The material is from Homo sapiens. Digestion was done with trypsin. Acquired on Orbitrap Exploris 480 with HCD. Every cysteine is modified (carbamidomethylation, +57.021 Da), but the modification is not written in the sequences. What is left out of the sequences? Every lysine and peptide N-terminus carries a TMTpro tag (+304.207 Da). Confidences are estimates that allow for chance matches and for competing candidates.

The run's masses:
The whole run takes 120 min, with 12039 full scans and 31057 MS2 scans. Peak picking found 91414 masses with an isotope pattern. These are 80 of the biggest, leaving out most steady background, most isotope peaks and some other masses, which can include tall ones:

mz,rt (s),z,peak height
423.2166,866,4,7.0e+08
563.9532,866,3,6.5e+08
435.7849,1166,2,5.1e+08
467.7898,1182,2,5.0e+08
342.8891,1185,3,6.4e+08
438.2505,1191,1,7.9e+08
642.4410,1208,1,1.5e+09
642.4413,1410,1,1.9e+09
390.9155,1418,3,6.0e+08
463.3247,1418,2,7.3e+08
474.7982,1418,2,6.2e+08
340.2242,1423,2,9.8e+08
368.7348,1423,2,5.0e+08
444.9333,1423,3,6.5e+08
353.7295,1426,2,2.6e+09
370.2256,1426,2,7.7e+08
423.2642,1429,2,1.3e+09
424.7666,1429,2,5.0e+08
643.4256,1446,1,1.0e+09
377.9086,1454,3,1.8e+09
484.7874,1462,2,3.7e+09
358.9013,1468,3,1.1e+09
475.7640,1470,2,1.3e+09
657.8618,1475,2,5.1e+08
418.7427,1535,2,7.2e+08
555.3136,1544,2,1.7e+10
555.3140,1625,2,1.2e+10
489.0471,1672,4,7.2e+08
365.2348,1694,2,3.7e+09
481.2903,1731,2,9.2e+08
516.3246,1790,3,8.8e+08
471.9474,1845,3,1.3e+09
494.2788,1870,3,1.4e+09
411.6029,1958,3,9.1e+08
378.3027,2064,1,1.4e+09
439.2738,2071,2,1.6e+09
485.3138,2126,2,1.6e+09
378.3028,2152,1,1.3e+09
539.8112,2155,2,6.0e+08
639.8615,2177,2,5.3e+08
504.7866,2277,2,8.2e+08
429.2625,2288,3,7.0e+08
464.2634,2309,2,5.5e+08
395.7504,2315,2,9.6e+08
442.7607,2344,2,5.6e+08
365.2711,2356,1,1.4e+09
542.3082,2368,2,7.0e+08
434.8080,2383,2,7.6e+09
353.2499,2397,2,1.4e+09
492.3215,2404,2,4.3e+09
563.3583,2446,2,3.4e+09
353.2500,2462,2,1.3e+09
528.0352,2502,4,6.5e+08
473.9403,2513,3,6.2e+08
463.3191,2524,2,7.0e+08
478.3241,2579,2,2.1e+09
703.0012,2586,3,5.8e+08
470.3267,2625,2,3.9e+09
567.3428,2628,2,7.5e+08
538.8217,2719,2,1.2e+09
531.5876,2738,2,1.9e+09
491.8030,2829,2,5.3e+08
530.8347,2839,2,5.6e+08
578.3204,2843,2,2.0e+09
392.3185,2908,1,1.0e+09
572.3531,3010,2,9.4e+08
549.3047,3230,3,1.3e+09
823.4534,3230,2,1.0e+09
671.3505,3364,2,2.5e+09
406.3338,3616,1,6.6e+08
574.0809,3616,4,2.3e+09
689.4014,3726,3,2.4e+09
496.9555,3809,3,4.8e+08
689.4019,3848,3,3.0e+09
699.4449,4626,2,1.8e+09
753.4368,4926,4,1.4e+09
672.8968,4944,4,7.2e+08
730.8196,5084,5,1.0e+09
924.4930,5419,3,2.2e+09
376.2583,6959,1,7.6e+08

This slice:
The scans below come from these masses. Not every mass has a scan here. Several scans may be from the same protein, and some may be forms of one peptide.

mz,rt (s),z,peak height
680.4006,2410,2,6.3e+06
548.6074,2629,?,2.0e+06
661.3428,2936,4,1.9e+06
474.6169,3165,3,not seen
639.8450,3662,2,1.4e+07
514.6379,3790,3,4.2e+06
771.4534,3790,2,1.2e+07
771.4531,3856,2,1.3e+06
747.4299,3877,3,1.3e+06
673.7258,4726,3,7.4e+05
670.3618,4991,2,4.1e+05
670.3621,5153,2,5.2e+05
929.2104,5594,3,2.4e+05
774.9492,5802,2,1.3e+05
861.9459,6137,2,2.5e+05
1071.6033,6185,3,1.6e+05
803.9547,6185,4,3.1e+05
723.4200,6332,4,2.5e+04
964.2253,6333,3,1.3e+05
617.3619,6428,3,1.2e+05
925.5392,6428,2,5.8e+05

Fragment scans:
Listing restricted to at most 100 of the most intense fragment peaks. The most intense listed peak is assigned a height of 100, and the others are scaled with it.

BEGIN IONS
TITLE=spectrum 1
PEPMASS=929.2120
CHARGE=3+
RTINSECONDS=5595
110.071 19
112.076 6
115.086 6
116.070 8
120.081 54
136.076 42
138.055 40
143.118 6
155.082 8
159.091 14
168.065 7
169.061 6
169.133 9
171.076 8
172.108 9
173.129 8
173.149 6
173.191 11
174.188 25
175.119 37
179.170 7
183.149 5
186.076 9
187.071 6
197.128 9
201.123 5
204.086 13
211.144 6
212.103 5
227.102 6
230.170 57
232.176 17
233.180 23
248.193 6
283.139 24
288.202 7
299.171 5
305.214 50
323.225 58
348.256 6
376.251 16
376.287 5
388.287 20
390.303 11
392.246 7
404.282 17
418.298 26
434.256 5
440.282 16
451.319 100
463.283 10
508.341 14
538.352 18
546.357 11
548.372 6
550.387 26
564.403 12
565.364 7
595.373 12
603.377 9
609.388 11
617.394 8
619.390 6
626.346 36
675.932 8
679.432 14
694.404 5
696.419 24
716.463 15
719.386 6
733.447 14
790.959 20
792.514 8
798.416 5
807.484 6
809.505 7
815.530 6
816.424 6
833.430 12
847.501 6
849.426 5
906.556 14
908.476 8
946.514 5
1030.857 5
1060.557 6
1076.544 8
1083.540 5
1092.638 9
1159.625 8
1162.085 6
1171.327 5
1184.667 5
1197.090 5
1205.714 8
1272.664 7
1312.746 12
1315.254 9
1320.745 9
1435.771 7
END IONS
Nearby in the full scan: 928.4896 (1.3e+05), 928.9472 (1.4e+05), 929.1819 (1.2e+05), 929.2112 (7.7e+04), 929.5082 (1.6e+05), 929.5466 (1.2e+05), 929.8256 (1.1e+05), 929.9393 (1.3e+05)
Assignments: -
Sequences that fit: no peptide assigned

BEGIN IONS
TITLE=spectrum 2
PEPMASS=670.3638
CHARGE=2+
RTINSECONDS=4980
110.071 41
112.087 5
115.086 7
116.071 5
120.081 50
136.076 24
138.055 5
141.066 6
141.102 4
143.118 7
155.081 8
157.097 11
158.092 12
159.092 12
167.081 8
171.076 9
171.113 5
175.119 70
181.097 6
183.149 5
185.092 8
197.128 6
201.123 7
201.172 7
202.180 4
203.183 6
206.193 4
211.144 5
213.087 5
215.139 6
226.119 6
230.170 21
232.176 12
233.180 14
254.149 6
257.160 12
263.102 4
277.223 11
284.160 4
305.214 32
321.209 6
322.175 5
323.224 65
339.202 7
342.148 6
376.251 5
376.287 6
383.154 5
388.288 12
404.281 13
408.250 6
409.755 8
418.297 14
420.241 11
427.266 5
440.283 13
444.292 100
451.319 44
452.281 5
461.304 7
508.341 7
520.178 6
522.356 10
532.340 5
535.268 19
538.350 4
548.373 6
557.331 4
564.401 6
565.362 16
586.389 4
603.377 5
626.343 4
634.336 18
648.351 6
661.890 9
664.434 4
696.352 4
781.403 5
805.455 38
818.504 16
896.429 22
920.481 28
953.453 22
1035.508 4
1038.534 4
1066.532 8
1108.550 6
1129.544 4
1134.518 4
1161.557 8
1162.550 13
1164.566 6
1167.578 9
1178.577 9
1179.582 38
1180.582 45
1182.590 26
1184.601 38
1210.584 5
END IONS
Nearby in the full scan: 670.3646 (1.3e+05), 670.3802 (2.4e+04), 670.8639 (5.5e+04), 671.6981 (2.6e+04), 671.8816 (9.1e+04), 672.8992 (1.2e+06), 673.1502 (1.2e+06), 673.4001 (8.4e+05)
Assignments: 175.119 is y1, 444.292 is y4, 805.455 is y7, 920.481 is y8, 420.241 is b1, 535.268 is b2, 634.336 is b3, 781.403 is b4, 896.429 is b5, 953.453 is b6, 1066.532 is b7, 158.092 is y1-NH3, 257.160 is y2-NH3, 427.266 is y4-NH3, 1038.534 is a7, 112.087 is Imm-R-NH3, 120.081 is Imm-F, 305.214 is cleaved tag
Sequences that fit:
- DN[Deamidated]VFDGLVR | 99%

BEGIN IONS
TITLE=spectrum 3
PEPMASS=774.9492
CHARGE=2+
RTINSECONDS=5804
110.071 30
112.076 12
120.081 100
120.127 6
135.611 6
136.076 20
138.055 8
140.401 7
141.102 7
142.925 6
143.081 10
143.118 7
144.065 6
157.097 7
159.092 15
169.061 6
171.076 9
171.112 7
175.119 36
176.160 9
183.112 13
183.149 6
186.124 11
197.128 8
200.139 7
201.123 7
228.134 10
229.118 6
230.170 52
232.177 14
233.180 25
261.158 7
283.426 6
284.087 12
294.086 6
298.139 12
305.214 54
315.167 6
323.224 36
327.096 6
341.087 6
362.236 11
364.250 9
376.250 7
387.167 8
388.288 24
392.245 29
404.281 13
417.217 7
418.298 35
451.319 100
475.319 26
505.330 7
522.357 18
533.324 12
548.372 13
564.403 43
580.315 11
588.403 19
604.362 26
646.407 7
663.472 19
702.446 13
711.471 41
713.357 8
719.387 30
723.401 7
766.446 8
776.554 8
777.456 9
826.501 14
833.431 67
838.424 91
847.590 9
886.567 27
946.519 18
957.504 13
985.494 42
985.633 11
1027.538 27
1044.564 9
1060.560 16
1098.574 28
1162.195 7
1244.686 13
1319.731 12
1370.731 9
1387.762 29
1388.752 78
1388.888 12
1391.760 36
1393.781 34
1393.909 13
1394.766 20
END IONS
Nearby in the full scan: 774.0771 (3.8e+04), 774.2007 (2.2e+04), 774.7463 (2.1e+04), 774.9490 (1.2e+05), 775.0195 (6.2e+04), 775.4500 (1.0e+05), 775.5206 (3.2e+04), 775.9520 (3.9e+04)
Assignments: 451.319 is y1, 564.403 is y2, 711.471 is y3, 826.501 is y4, 1044.564 is y5, 392.245 is b1, 505.330 is b2, 723.401 is b3, 838.424 is b4, 985.494 is b5, 1098.574 is b6, 1027.538 is y5-NH3, 364.250 is a1, 957.504 is a5, 120.081 is Imm-F, 159.092 is Imm-W, 305.214 is cleaved tag
Sequences that fit:
- SLW[Dioxidation]DFLK | 90%

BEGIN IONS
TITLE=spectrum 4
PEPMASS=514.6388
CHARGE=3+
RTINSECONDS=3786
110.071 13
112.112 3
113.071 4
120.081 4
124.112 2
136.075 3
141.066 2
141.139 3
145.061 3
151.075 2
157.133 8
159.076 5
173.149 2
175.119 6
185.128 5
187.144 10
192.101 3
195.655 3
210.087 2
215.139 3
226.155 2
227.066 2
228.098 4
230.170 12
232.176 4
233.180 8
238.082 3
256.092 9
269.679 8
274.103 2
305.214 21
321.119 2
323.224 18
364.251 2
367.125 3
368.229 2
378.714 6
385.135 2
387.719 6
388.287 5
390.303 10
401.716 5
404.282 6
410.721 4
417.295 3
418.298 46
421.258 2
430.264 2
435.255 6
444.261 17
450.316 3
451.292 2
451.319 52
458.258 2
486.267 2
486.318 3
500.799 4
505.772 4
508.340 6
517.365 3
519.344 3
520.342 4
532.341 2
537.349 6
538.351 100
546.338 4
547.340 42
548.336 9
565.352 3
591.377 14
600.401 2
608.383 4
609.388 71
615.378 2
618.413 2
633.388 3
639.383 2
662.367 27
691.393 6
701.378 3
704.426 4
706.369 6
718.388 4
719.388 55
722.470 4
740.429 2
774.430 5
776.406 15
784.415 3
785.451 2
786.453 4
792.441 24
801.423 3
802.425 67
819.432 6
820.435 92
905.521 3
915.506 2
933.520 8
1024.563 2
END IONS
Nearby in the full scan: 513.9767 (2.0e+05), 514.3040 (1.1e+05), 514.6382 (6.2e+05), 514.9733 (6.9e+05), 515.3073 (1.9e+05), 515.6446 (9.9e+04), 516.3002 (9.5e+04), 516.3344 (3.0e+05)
Assignments: 451.319 is y1, 538.351 is y2, 269.679 is y2++, 609.388 is y3, 722.470 is y4, 418.298 is b1, 547.340 is b2, 662.367 is b3, 719.388 is b4, 820.435 is b5, 933.520 is b6, 520.342 is y2-H2O, 591.377 is y3-H2O, 701.378 is b4-H2O, 802.425 is b5-H2O, 915.506 is b6-H2O, 390.303 is a1, 519.344 is a2, 691.393 is a4, 792.441 is a5, 905.521 is a6, 141.066 is internal GT-H2O, 157.133 is internal LA-CO, 159.076 is internal GT, 185.128 is internal LA, 187.144 is internal TL-CO, 215.139 is internal TL, 256.092 is internal DGT-H2O, 274.103 is internal DGT, 305.214 is cleaved tag
Sequences that fit:
- IEDGTLASK | 99%

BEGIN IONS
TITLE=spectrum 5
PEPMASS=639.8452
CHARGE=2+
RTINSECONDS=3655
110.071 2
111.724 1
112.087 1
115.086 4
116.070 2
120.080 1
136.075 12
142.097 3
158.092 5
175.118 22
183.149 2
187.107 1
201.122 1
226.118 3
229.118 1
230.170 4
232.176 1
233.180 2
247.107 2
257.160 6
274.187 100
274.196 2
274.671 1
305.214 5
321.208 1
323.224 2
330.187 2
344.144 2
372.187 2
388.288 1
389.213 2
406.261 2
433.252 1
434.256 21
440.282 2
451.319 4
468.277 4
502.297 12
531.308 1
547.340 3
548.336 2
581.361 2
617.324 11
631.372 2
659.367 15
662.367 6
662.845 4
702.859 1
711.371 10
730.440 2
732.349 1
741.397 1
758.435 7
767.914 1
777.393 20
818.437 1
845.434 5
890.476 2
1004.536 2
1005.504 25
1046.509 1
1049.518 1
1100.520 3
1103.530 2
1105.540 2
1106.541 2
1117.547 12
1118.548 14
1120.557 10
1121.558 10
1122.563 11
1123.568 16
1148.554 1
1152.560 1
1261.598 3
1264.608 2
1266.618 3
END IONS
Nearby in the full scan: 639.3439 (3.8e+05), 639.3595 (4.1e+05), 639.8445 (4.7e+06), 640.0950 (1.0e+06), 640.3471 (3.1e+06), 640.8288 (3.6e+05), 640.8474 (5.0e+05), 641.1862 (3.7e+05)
Assignments: 175.118 is y1, 274.187 is y2, 389.213 is y3, 502.297 is y4, 617.324 is y5, 732.349 is y6, 845.434 is y7, 434.256 is b1, 547.340 is b2, 662.367 is b3, 777.393 is b4, 890.476 is b5, 1005.504 is b6, 158.092 is y1-NH3, 257.160 is y2-NH3, 372.187 is y3-NH3, 406.261 is a1, 201.122 is internal ID-CO, 229.118 is internal ID, 344.144 is internal IDD, 112.087 is Imm-R-NH3, 305.214 is cleaved tag
Sequences that fit:
- Q[Deamidated]IDDIDVR | 99%

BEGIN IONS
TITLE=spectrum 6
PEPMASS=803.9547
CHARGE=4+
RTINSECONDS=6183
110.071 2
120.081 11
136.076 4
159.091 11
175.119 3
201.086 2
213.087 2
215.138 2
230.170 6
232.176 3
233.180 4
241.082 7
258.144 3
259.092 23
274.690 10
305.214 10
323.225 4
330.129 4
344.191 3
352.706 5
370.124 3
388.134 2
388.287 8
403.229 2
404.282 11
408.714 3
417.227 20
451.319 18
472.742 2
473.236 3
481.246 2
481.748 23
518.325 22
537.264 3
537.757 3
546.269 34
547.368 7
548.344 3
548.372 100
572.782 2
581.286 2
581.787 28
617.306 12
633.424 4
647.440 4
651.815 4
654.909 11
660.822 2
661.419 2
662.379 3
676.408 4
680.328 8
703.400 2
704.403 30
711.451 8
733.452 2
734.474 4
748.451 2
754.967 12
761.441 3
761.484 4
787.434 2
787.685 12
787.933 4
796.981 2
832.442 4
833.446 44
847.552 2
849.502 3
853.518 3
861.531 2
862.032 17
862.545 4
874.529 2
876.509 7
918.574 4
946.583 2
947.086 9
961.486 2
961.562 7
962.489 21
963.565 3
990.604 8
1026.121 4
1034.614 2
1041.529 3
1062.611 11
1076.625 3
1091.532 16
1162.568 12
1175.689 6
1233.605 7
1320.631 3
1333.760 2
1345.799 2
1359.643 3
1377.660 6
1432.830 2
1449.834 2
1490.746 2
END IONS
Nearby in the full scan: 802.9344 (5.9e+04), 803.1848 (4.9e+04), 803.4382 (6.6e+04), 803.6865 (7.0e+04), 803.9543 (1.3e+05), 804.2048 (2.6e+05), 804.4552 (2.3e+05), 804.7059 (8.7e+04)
Assignments: 451.319 is y1, 548.372 is y2, 274.690 is y2++, 647.440 is y3, 761.484 is y4, 876.509 is y5, 654.909 is y6++, 711.451 is y7++, 754.967 is y8++, 862.032 is y10++, 918.574 is y11++, 947.086 is y12++, 990.604 is y13++, 1026.121 is y14++, 404.282 is b1, 518.325 is b2, 704.403 is b3, 833.446 is b4, 962.489 is b5, 1091.532 is b6, 1162.568 is b7, 1233.605 is b8, 1320.631 is b9, 1377.660 is b10, 1490.746 is b11, 796.981 is y9-NH3++, 853.518 is y10-NH3++, 1359.643 is b10-H2O, 676.408 is a3, 201.086 is internal EA, 215.138 is internal LT, 241.082 is internal EE-H2O, 258.144 is internal SGL, 259.092 is internal EE, 330.129 is internal EEA, 370.124 is internal EEE-H2O, 388.134 is internal EEE, 633.424 is internal SLK, 661.419 is internal LKD, 662.379 is internal KDN, 734.474 is internal TSLK, 748.451 is internal SLKD, 761.441 is internal KDNV, 159.091 is Imm-W, 305.214 is cleaved tag
Sequences that fit:
- VNWEEEAASGLLTSLKDNVPK | 99%

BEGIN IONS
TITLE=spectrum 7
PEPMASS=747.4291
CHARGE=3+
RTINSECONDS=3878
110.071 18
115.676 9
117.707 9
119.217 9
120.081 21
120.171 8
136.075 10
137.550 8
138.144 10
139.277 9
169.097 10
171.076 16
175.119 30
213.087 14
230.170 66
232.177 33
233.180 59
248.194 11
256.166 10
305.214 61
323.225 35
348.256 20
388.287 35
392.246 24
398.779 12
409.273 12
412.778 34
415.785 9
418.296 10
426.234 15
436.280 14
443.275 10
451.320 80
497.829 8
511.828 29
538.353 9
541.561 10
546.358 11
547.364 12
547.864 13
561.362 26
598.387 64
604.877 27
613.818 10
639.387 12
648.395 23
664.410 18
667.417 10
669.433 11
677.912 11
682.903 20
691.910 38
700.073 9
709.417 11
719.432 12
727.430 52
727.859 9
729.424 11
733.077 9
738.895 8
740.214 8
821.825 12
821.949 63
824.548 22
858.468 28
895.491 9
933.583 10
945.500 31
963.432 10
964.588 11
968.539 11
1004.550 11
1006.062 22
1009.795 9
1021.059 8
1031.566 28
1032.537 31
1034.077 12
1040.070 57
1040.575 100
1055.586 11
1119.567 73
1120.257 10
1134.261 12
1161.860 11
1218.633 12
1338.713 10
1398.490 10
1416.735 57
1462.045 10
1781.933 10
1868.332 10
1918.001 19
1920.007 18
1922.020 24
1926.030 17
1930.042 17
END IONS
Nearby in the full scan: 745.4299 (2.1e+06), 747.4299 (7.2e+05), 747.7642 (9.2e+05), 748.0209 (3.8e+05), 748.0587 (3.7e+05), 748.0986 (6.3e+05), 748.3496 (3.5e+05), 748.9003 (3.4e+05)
Assignments: 451.320 is y1, 598.387 is y2, 727.430 is y3, 858.468 is y4, 945.500 is y5, 1032.537 is y6, 1119.567 is y7, 1218.633 is y8, 1416.735 is y10, 392.246 is b1, 824.548 is b2, 412.778 is b2++, 511.828 is b4++, 561.362 is b5++, 604.877 is b6++, 648.395 is b7++, 691.910 is b8++, 821.949 is b10++, 895.491 is b11++, 709.417 is y3-H2O, 639.387 is b7-H2O++, 682.903 is b8-H2O++, 120.081 is Imm-F, 305.214 is cleaved tag
Sequences that fit:
- SKPTVSSSMEFK | 99%

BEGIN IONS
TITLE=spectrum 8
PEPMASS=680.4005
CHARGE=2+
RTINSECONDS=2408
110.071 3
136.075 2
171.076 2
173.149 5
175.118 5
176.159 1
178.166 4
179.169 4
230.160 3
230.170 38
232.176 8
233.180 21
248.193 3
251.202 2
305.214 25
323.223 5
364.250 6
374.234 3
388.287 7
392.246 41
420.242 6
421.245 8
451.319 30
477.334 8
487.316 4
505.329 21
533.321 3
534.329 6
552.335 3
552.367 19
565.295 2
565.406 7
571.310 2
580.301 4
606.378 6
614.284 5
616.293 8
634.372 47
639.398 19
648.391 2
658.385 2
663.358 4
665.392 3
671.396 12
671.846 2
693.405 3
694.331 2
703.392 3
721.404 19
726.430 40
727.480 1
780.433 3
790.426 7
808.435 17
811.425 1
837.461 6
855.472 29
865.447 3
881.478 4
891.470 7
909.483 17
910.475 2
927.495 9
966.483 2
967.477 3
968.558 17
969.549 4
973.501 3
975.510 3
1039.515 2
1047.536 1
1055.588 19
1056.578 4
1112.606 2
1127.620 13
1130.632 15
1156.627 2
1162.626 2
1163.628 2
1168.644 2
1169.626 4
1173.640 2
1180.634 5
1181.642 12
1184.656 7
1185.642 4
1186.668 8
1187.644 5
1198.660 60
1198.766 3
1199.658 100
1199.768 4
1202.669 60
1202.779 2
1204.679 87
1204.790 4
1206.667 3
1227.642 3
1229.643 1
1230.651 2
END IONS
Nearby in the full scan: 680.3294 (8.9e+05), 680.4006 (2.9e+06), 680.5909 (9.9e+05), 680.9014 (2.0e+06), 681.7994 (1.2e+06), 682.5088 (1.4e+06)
Assignments: 451.319 is y1, 552.367 is y2, 639.398 is y3, 726.430 is y4, 855.472 is y5, 968.558 is y6, 392.246 is b1, 505.329 is b2, 634.372 is b3, 721.404 is b4, 808.435 is b5, 909.483 is b6, 837.461 is y5-H2O, 487.316 is b2-H2O, 703.392 is b4-H2O, 790.426 is b5-H2O, 891.470 is b6-H2O, 364.250 is a1, 477.334 is a2, 606.378 is a3, 693.405 is a4, 671.396 is precursor-H2O++, 305.214 is cleaved tag
Sequences that fit:
- SIESSTK | 99%

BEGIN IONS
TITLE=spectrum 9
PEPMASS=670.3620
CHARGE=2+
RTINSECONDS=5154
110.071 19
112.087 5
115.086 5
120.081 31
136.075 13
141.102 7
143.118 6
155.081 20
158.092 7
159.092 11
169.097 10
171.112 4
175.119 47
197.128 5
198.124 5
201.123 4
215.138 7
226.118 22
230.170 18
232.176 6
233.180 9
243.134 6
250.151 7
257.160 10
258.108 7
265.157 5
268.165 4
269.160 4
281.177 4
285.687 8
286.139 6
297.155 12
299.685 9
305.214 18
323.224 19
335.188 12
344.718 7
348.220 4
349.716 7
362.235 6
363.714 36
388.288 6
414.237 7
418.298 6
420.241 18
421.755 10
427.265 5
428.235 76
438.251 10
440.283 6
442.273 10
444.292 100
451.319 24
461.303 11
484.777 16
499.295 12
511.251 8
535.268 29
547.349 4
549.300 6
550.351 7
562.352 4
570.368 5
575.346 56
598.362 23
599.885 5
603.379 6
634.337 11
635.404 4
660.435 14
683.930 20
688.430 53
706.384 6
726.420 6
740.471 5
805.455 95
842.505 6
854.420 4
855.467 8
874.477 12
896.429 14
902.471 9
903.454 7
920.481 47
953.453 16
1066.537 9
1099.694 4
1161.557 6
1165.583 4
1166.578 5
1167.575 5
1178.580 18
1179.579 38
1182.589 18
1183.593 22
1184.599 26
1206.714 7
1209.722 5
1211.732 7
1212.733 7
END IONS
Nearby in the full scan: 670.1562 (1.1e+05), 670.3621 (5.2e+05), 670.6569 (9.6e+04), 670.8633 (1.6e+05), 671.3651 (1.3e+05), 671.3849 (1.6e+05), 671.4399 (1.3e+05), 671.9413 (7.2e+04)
Same precursor as scan 2, but 3 min later. Shared peaks include scan 2's b3, b5, b6, b7, y1, y4, y7 and y8.
Assignments: 175.119 is y1, 444.292 is y4, 706.384 is y6, 805.455 is y7, 920.481 is y8, 420.241 is b1, 535.268 is b2, 634.337 is b3, 896.429 is b5, 953.453 is b6, 1066.537 is b7, 158.092 is y1-NH3, 257.160 is y2-NH3, 427.265 is y4-NH3, 902.471 is y8-H2O, 903.454 is y8-NH3, 286.139 is internal DGL, 112.087 is Imm-R-NH3, 120.081 is Imm-F, 305.214 is cleaved tag
Sequences that fit:
- DN[Deamidated]VFDGLVR | 99%

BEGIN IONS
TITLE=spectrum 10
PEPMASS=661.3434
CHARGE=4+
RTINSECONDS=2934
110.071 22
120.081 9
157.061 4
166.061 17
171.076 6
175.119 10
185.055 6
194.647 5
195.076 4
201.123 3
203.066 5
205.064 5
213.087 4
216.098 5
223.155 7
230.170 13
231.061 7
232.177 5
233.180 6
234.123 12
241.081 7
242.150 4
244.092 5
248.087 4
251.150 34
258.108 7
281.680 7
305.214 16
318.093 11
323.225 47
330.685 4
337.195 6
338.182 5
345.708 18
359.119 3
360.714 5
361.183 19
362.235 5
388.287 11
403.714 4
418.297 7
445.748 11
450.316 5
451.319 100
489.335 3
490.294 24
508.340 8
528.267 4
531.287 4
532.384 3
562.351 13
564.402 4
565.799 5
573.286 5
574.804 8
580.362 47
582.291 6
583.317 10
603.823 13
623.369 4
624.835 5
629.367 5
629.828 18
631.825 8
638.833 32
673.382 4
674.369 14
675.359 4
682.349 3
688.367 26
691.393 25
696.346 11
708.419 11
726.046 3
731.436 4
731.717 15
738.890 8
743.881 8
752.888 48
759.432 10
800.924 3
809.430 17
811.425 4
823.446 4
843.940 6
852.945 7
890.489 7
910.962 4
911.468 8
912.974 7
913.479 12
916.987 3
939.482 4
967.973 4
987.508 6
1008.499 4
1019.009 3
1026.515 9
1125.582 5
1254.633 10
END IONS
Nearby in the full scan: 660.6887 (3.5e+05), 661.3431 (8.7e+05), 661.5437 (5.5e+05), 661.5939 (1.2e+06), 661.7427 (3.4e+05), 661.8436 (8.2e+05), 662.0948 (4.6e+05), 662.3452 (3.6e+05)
Assignments: 451.319 is y1, 580.362 is y2, 708.419 is y3, 823.446 is y4, 418.297 is b1, 531.287 is b7++, 574.804 is b8++, 638.833 is b9++, 688.367 is b10++, 752.888 is b11++, 809.430 is b12++, 852.945 is b13++, 967.973 is b15++, 562.351 is y2-H2O, 281.680 is y2-H2O++, 691.393 is y3-NH3, 345.708 is y3-H2O++, 403.714 is y4-NH3++, 565.799 is b8-H2O++, 629.828 is b9-H2O++, 743.881 is b11-H2O++, 800.924 is b12-NH3++, 843.940 is b13-H2O++, 185.055 is internal SN[Deamidated]-H2O, 201.123 is internal LS, 203.066 is internal SN[Deamidated], 216.098 is internal QS, 231.061 is internal N[Deamidated]D, 244.092 is internal DQ, 258.108 is internal QE, 318.093 is internal SN[Deamidated]D, 359.119 is internal N[Deamidated]DQ, 110.071 is Imm-H, 120.081 is Imm-F, 305.214 is cleaved tag
Sequences that fit:
- IHSGSFQSQVELSN[Deamidated]DQEK | 95%

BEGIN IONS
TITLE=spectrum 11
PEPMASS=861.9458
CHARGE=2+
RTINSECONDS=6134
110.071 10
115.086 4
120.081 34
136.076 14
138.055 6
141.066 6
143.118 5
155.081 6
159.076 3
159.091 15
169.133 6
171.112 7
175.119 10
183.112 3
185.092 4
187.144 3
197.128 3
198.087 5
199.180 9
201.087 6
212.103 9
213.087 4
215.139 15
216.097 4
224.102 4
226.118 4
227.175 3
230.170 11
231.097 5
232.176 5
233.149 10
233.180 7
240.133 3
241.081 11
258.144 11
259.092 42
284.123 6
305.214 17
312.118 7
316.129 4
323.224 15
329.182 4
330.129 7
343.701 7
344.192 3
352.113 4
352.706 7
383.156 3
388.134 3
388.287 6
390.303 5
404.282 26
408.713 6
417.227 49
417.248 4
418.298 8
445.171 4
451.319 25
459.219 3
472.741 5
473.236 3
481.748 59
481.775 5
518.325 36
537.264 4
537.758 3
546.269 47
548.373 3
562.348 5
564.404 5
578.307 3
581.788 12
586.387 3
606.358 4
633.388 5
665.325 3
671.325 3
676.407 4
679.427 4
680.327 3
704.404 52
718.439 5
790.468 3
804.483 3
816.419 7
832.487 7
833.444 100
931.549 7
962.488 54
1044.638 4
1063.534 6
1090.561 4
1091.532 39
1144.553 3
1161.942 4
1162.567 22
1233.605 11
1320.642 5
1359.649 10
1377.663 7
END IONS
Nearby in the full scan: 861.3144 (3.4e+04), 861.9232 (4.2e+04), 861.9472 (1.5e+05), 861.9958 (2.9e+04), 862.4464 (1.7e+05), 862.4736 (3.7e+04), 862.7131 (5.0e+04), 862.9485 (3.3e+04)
Relative to scan 6, the neutral mass is about 1489.91 Da lighter. Recurring here: scan 6's b3, b4, b5, b6, b7, b8, b9 and b10.
Assignments: 233.149 is y2, 404.282 is b1, 518.325 is b2, 704.404 is b3, 833.444 is b4, 962.488 is b5, 1091.532 is b6, 1162.567 is b7, 1233.605 is b8, 1320.642 is b9, 1377.663 is b10, 215.139 is y2-H2O, 816.419 is b4-NH3, 1144.553 is b7-H2O, 1359.649 is b10-H2O, 676.407 is a3, 1063.534 is a6, 198.087 is internal ASG-H2O, 216.097 is internal ASG, 240.133 is internal SGL-H2O, 258.144 is internal SGL, 312.118 is internal EEA-H2O, 329.182 is internal ASGL, 330.129 is internal EEA, 388.134 is internal EEE, 445.171 is internal WEE, 159.091 is Imm-W, 305.214 is cleaved tag
Sequences that fit:
- VNWEEEAASGLLT | 99%

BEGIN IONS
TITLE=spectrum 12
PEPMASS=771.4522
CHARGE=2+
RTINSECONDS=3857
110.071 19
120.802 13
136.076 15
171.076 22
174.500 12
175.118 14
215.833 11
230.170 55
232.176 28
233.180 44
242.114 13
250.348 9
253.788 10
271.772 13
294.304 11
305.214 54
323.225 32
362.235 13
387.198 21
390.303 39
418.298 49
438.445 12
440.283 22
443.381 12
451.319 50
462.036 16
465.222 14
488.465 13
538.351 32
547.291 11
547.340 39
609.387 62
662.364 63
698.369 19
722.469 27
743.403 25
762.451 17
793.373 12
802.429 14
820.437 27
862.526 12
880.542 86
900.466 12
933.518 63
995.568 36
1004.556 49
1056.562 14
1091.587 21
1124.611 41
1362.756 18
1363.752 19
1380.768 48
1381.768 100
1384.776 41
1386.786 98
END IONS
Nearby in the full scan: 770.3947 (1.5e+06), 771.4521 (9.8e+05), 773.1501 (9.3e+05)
The same neutral mass as scan 4, at another charge. Shared peaks include that scan's b2, b3, b5, b6, y1, y2, y3 and y4.
Assignments: 451.319 is y1, 538.351 is y2, 609.387 is y3, 722.469 is y4, 880.542 is y6, 995.568 is y7, 1124.611 is y8, 418.298 is b1, 547.340 is b2, 662.364 is b3, 820.437 is b5, 933.518 is b6, 1004.556 is b7, 1091.587 is b8, 862.526 is y6-H2O, 802.429 is b5-H2O, 390.303 is a1, 762.451 is precursor-H2O++, 305.214 is cleaved tag
Sequences that fit:
- IEDGTLASK | 99%

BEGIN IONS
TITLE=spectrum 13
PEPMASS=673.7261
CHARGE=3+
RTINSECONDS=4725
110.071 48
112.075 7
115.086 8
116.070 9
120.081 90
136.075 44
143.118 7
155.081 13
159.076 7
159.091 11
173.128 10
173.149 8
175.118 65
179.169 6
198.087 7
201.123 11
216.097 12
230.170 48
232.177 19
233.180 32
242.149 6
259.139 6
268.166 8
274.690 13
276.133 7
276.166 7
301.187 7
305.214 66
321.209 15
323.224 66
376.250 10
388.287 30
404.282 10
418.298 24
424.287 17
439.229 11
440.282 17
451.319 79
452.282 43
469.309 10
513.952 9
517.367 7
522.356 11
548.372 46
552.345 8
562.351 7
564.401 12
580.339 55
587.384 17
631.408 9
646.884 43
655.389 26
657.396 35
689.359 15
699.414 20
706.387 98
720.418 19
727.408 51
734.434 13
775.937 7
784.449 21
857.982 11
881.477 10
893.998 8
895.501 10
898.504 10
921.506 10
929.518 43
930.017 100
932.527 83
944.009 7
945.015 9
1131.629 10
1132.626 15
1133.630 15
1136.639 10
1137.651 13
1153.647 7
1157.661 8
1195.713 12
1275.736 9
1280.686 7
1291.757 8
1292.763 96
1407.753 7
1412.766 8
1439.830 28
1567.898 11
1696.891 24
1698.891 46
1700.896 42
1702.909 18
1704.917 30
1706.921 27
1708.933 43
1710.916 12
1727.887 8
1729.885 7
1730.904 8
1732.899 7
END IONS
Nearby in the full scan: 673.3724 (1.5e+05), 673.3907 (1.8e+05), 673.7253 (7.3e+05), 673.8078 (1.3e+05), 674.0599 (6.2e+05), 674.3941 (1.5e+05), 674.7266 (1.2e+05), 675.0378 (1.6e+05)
Assignments: 175.118 is y1, 276.166 is y2, 439.229 is y3, 706.387 is y6, 1195.713 is y8, 1292.763 is y9, 646.884 is y9++, 1439.830 is y10, 720.418 is y10++, 1567.898 is y11, 784.449 is y11++, 452.282 is b1, 580.339 is b2, 727.408 is b3, 881.477 is b5, 657.396 is b6++, 734.434 is b8++, 259.139 is y2-NH3, 689.359 is y6-NH3, 1275.736 is y9-NH3, 775.937 is y11-NH3++, 424.287 is a1, 552.345 is a2, 699.414 is a3, 268.166 is internal PGI, 587.384 is internal PGK, 120.081 is Imm-F, 136.075 is Imm-Y, 305.214 is cleaved tag
Sequences that fit:
- FQFPGKPGIYTR | 99%

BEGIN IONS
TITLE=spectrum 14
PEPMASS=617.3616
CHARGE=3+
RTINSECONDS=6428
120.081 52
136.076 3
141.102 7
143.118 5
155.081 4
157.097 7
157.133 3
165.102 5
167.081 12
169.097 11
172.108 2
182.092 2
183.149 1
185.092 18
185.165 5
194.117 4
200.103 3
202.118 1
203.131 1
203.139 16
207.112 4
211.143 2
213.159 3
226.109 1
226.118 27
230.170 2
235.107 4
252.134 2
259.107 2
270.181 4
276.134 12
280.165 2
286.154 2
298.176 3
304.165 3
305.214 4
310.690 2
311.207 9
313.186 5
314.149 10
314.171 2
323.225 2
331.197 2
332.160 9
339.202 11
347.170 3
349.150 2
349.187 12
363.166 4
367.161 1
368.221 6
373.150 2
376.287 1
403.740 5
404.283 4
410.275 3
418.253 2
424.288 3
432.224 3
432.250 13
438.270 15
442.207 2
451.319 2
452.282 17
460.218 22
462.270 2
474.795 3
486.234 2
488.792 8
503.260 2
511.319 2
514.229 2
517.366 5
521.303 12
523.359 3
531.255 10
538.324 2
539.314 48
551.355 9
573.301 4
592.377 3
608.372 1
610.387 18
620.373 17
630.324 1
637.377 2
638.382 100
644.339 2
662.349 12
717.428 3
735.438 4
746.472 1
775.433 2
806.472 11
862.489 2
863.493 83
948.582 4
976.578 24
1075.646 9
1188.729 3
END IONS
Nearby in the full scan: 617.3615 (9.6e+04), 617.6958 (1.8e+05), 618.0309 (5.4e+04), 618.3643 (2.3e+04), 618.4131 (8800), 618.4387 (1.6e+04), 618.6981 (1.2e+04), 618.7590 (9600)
Assignments: 203.139 is y2, 331.197 is y3, 662.349 is y6, 775.433 is y7, 452.282 is b1, 539.314 is b2, 638.382 is b3, 735.438 is b4, 806.472 is b5, 863.493 is b6, 976.578 is b7, 1075.646 is b8, 1188.729 is b9, 313.186 is y3-H2O, 314.171 is y3-NH3, 644.339 is y6-H2O, 521.303 is b2-H2O, 620.373 is b3-H2O, 717.428 is b4-H2O, 424.288 is a1, 511.319 is a2, 610.387 is a3, 948.582 is a7, 141.102 is internal PA-CO, 157.097 is internal PS-CO, 167.081 is internal PS-H2O, 169.097 is internal PA, 172.108 is internal QA-CO, 183.149 is internal IP-CO, 185.092 is internal PS, 185.165 is internal IV-CO, 200.103 is internal QA, 207.112 is internal SF-CO, 211.143 is internal IP, 213.159 is internal IV, 226.118 is internal PAG, 235.107 is internal SF, 270.181 is internal GIV, 276.134 is internal FQ, 280.165 is internal IPS-H2O, 298.176 is internal IPS, 314.149 is internal PSF-H2O, 332.160 is internal PSF, 339.202 is internal PAGI, 347.170 is internal FQA, 363.166 is internal SFQ, 438.270 is internal PAGIV, 460.218 is internal PSFQ, 531.255 is internal PSFQA, 551.355 is internal PAGIVI, 120.081 is Imm-F, 305.214 is cleaved tag
Sequences that fit:
- FSVPAGIVIPSFQAL | 99%

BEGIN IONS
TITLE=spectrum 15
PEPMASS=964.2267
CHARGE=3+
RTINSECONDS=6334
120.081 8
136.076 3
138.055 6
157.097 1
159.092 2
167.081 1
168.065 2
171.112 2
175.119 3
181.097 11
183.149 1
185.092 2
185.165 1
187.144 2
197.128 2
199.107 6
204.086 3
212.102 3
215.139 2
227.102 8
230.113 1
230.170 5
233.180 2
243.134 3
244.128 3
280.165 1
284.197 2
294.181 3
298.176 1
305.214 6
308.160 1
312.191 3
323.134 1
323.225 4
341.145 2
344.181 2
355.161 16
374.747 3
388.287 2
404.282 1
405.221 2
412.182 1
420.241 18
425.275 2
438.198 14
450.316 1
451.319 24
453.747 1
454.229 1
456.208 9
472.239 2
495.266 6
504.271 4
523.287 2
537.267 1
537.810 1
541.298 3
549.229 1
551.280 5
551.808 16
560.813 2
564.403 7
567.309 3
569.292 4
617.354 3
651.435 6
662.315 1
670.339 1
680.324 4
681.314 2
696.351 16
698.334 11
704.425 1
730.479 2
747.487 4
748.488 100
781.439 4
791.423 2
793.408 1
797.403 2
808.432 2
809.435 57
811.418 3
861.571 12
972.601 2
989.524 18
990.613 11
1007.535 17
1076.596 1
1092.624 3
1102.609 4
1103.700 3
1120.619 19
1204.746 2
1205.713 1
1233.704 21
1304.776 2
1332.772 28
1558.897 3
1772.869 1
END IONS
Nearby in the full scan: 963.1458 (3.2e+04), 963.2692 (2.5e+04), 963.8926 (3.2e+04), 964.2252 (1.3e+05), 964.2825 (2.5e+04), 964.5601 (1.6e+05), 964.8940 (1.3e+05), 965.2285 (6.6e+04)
Assignments: 451.319 is y1, 564.403 is y2, 651.435 is y3, 748.488 is y4, 374.747 is y4++, 861.571 is y5, 990.613 is y6, 1103.700 is y7, 1204.746 is y8, 420.241 is b1, 567.309 is b2, 696.351 is b3, 809.435 is b4, 1007.535 is b6, 1120.619 is b7, 1233.704 is b8, 1332.772 is b9, 730.479 is y4-H2O, 972.601 is y6-H2O, 791.423 is b4-H2O, 989.524 is b6-H2O, 1102.609 is b7-H2O, 781.439 is a4, 1092.624 is a7, 1205.713 is a8, 1304.776 is a9, 157.097 is internal PS-CO, 167.081 is internal PS-H2O, 171.112 is internal PT-CO, 181.097 is internal PT-H2O, 185.092 is internal PS, 187.144 is internal TI-CO, 197.128 is internal VP, 199.107 is internal PT, 212.102 is internal QT-H2O, 215.139 is internal TI, 227.102 is internal PE, 230.113 is internal QT, 243.134 is internal EL, 280.165 is internal IPS-H2O, 294.181 is internal LPT-H2O, 298.176 is internal IPS, 312.191 is internal LPT, 344.181 is internal TIE, 355.161 is internal PEQ, 425.275 is internal LPTI, 454.229 is internal VPEQ, 456.208 is internal PEQT, 472.239 is internal EQTI, 569.292 is internal PEQTI, 698.334 is internal PEQTIE, 120.081 is Imm-F, 305.214 is cleaved tag
Sequences that fit:
- DFELPTIIVPEQTIEIPSIK | 99%

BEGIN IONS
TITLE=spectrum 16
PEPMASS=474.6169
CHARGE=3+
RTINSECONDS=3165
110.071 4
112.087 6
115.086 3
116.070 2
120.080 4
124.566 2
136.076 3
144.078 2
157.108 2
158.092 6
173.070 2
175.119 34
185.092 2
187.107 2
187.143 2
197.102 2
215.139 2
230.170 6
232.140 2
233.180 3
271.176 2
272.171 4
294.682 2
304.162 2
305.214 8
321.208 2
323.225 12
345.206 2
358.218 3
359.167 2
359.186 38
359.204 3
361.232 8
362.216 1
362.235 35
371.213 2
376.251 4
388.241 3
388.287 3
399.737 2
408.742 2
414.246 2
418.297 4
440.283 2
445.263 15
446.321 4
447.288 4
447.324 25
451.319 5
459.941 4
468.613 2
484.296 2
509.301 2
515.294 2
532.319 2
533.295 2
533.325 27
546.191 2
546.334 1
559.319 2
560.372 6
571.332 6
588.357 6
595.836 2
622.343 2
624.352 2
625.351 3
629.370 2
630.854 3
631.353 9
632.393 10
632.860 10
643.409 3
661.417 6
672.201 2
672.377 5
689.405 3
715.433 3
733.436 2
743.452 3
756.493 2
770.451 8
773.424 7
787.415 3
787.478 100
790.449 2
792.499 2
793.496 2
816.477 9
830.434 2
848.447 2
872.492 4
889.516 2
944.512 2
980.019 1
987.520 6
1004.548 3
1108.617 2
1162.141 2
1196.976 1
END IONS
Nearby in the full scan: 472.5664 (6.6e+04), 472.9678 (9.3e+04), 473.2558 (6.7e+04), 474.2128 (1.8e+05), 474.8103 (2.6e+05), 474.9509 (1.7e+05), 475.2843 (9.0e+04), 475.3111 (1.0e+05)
Assignments: 175.119 is y1, 388.241 is y3, 588.357 is y5, 294.682 is y5++, 689.405 is y6, 345.206 is y6++, 790.449 is y7, 889.516 is y8, 445.263 is y8++, 1004.548 is y9, 418.297 is b1, 533.325 is b2, 632.393 is b3, 733.436 is b4, 157.108 is y1-H2O, 158.092 is y1-NH3, 371.213 is y3-NH3, 484.296 is y4-NH3, 571.332 is y5-NH3, 672.377 is y6-NH3, 773.424 is y7-NH3, 872.492 is y8-NH3, 987.520 is y9-NH3, 715.433 is b4-H2O, 816.477 is b5-H2O, 468.613 is precursor-H2O+++, 414.246 is internal SIGR, 112.087 is Imm-R-NH3, 305.214 is cleaved tag
Sequences that fit:
- LDVTTSIGRR | 99%

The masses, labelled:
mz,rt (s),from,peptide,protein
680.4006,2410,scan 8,SIESSTK,APOB
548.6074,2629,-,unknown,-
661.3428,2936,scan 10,IHSGSFQSQVELSN[Deamidated]DQEK,APOB
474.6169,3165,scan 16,LDVTTSIGRR,APOB
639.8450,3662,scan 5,Q[Deamidated]IDDIDVR,APOB
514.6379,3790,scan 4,IEDGTLASK,APOB
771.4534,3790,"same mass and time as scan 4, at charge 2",IEDGTLASK,APOB
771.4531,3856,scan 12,IEDGTLASK,APOB
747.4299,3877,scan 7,SKPTVSSSMEFK,APOB
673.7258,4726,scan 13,FQFPGKPGIYTR,APOB
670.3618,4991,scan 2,DN[Deamidated]VFDGLVR,APOB
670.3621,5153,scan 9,DN[Deamidated]VFDGLVR,APOB
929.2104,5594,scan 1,unknown,-
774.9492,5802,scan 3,SLW[Dioxidation]DFLK,APOB
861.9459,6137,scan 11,VNWEEEAASGLLT,APOB
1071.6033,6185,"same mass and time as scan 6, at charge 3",VNWEEEAASGLLTSLKDNVPK,APOB
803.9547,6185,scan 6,VNWEEEAASGLLTSLKDNVPK,APOB
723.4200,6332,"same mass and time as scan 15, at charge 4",DFELPTIIVPEQTIEIPSIK,APOB
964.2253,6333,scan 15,DFELPTIIVPEQTIEIPSIK,APOB
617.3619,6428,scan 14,FSVPAGIVIPSFQAL,APOB
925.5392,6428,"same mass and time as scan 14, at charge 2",FSVPAGIVIPSFQAL,APOB

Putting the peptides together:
- Scans 2, 3, 4, 5, 6, 7, 8, 9, 10, 11, 12, 13, 14, 15 and 16: 13 peptides of Apolipoprotein B-100 (APOB, P04114). These scans cover residues 3450-3461, 3491-3497, 3639-3656, 3683-3699, 3849-3883, 3936-3944, 4056-4076, 4122-4129, 4169-4177 and 4202-4213 of its 4563 residues.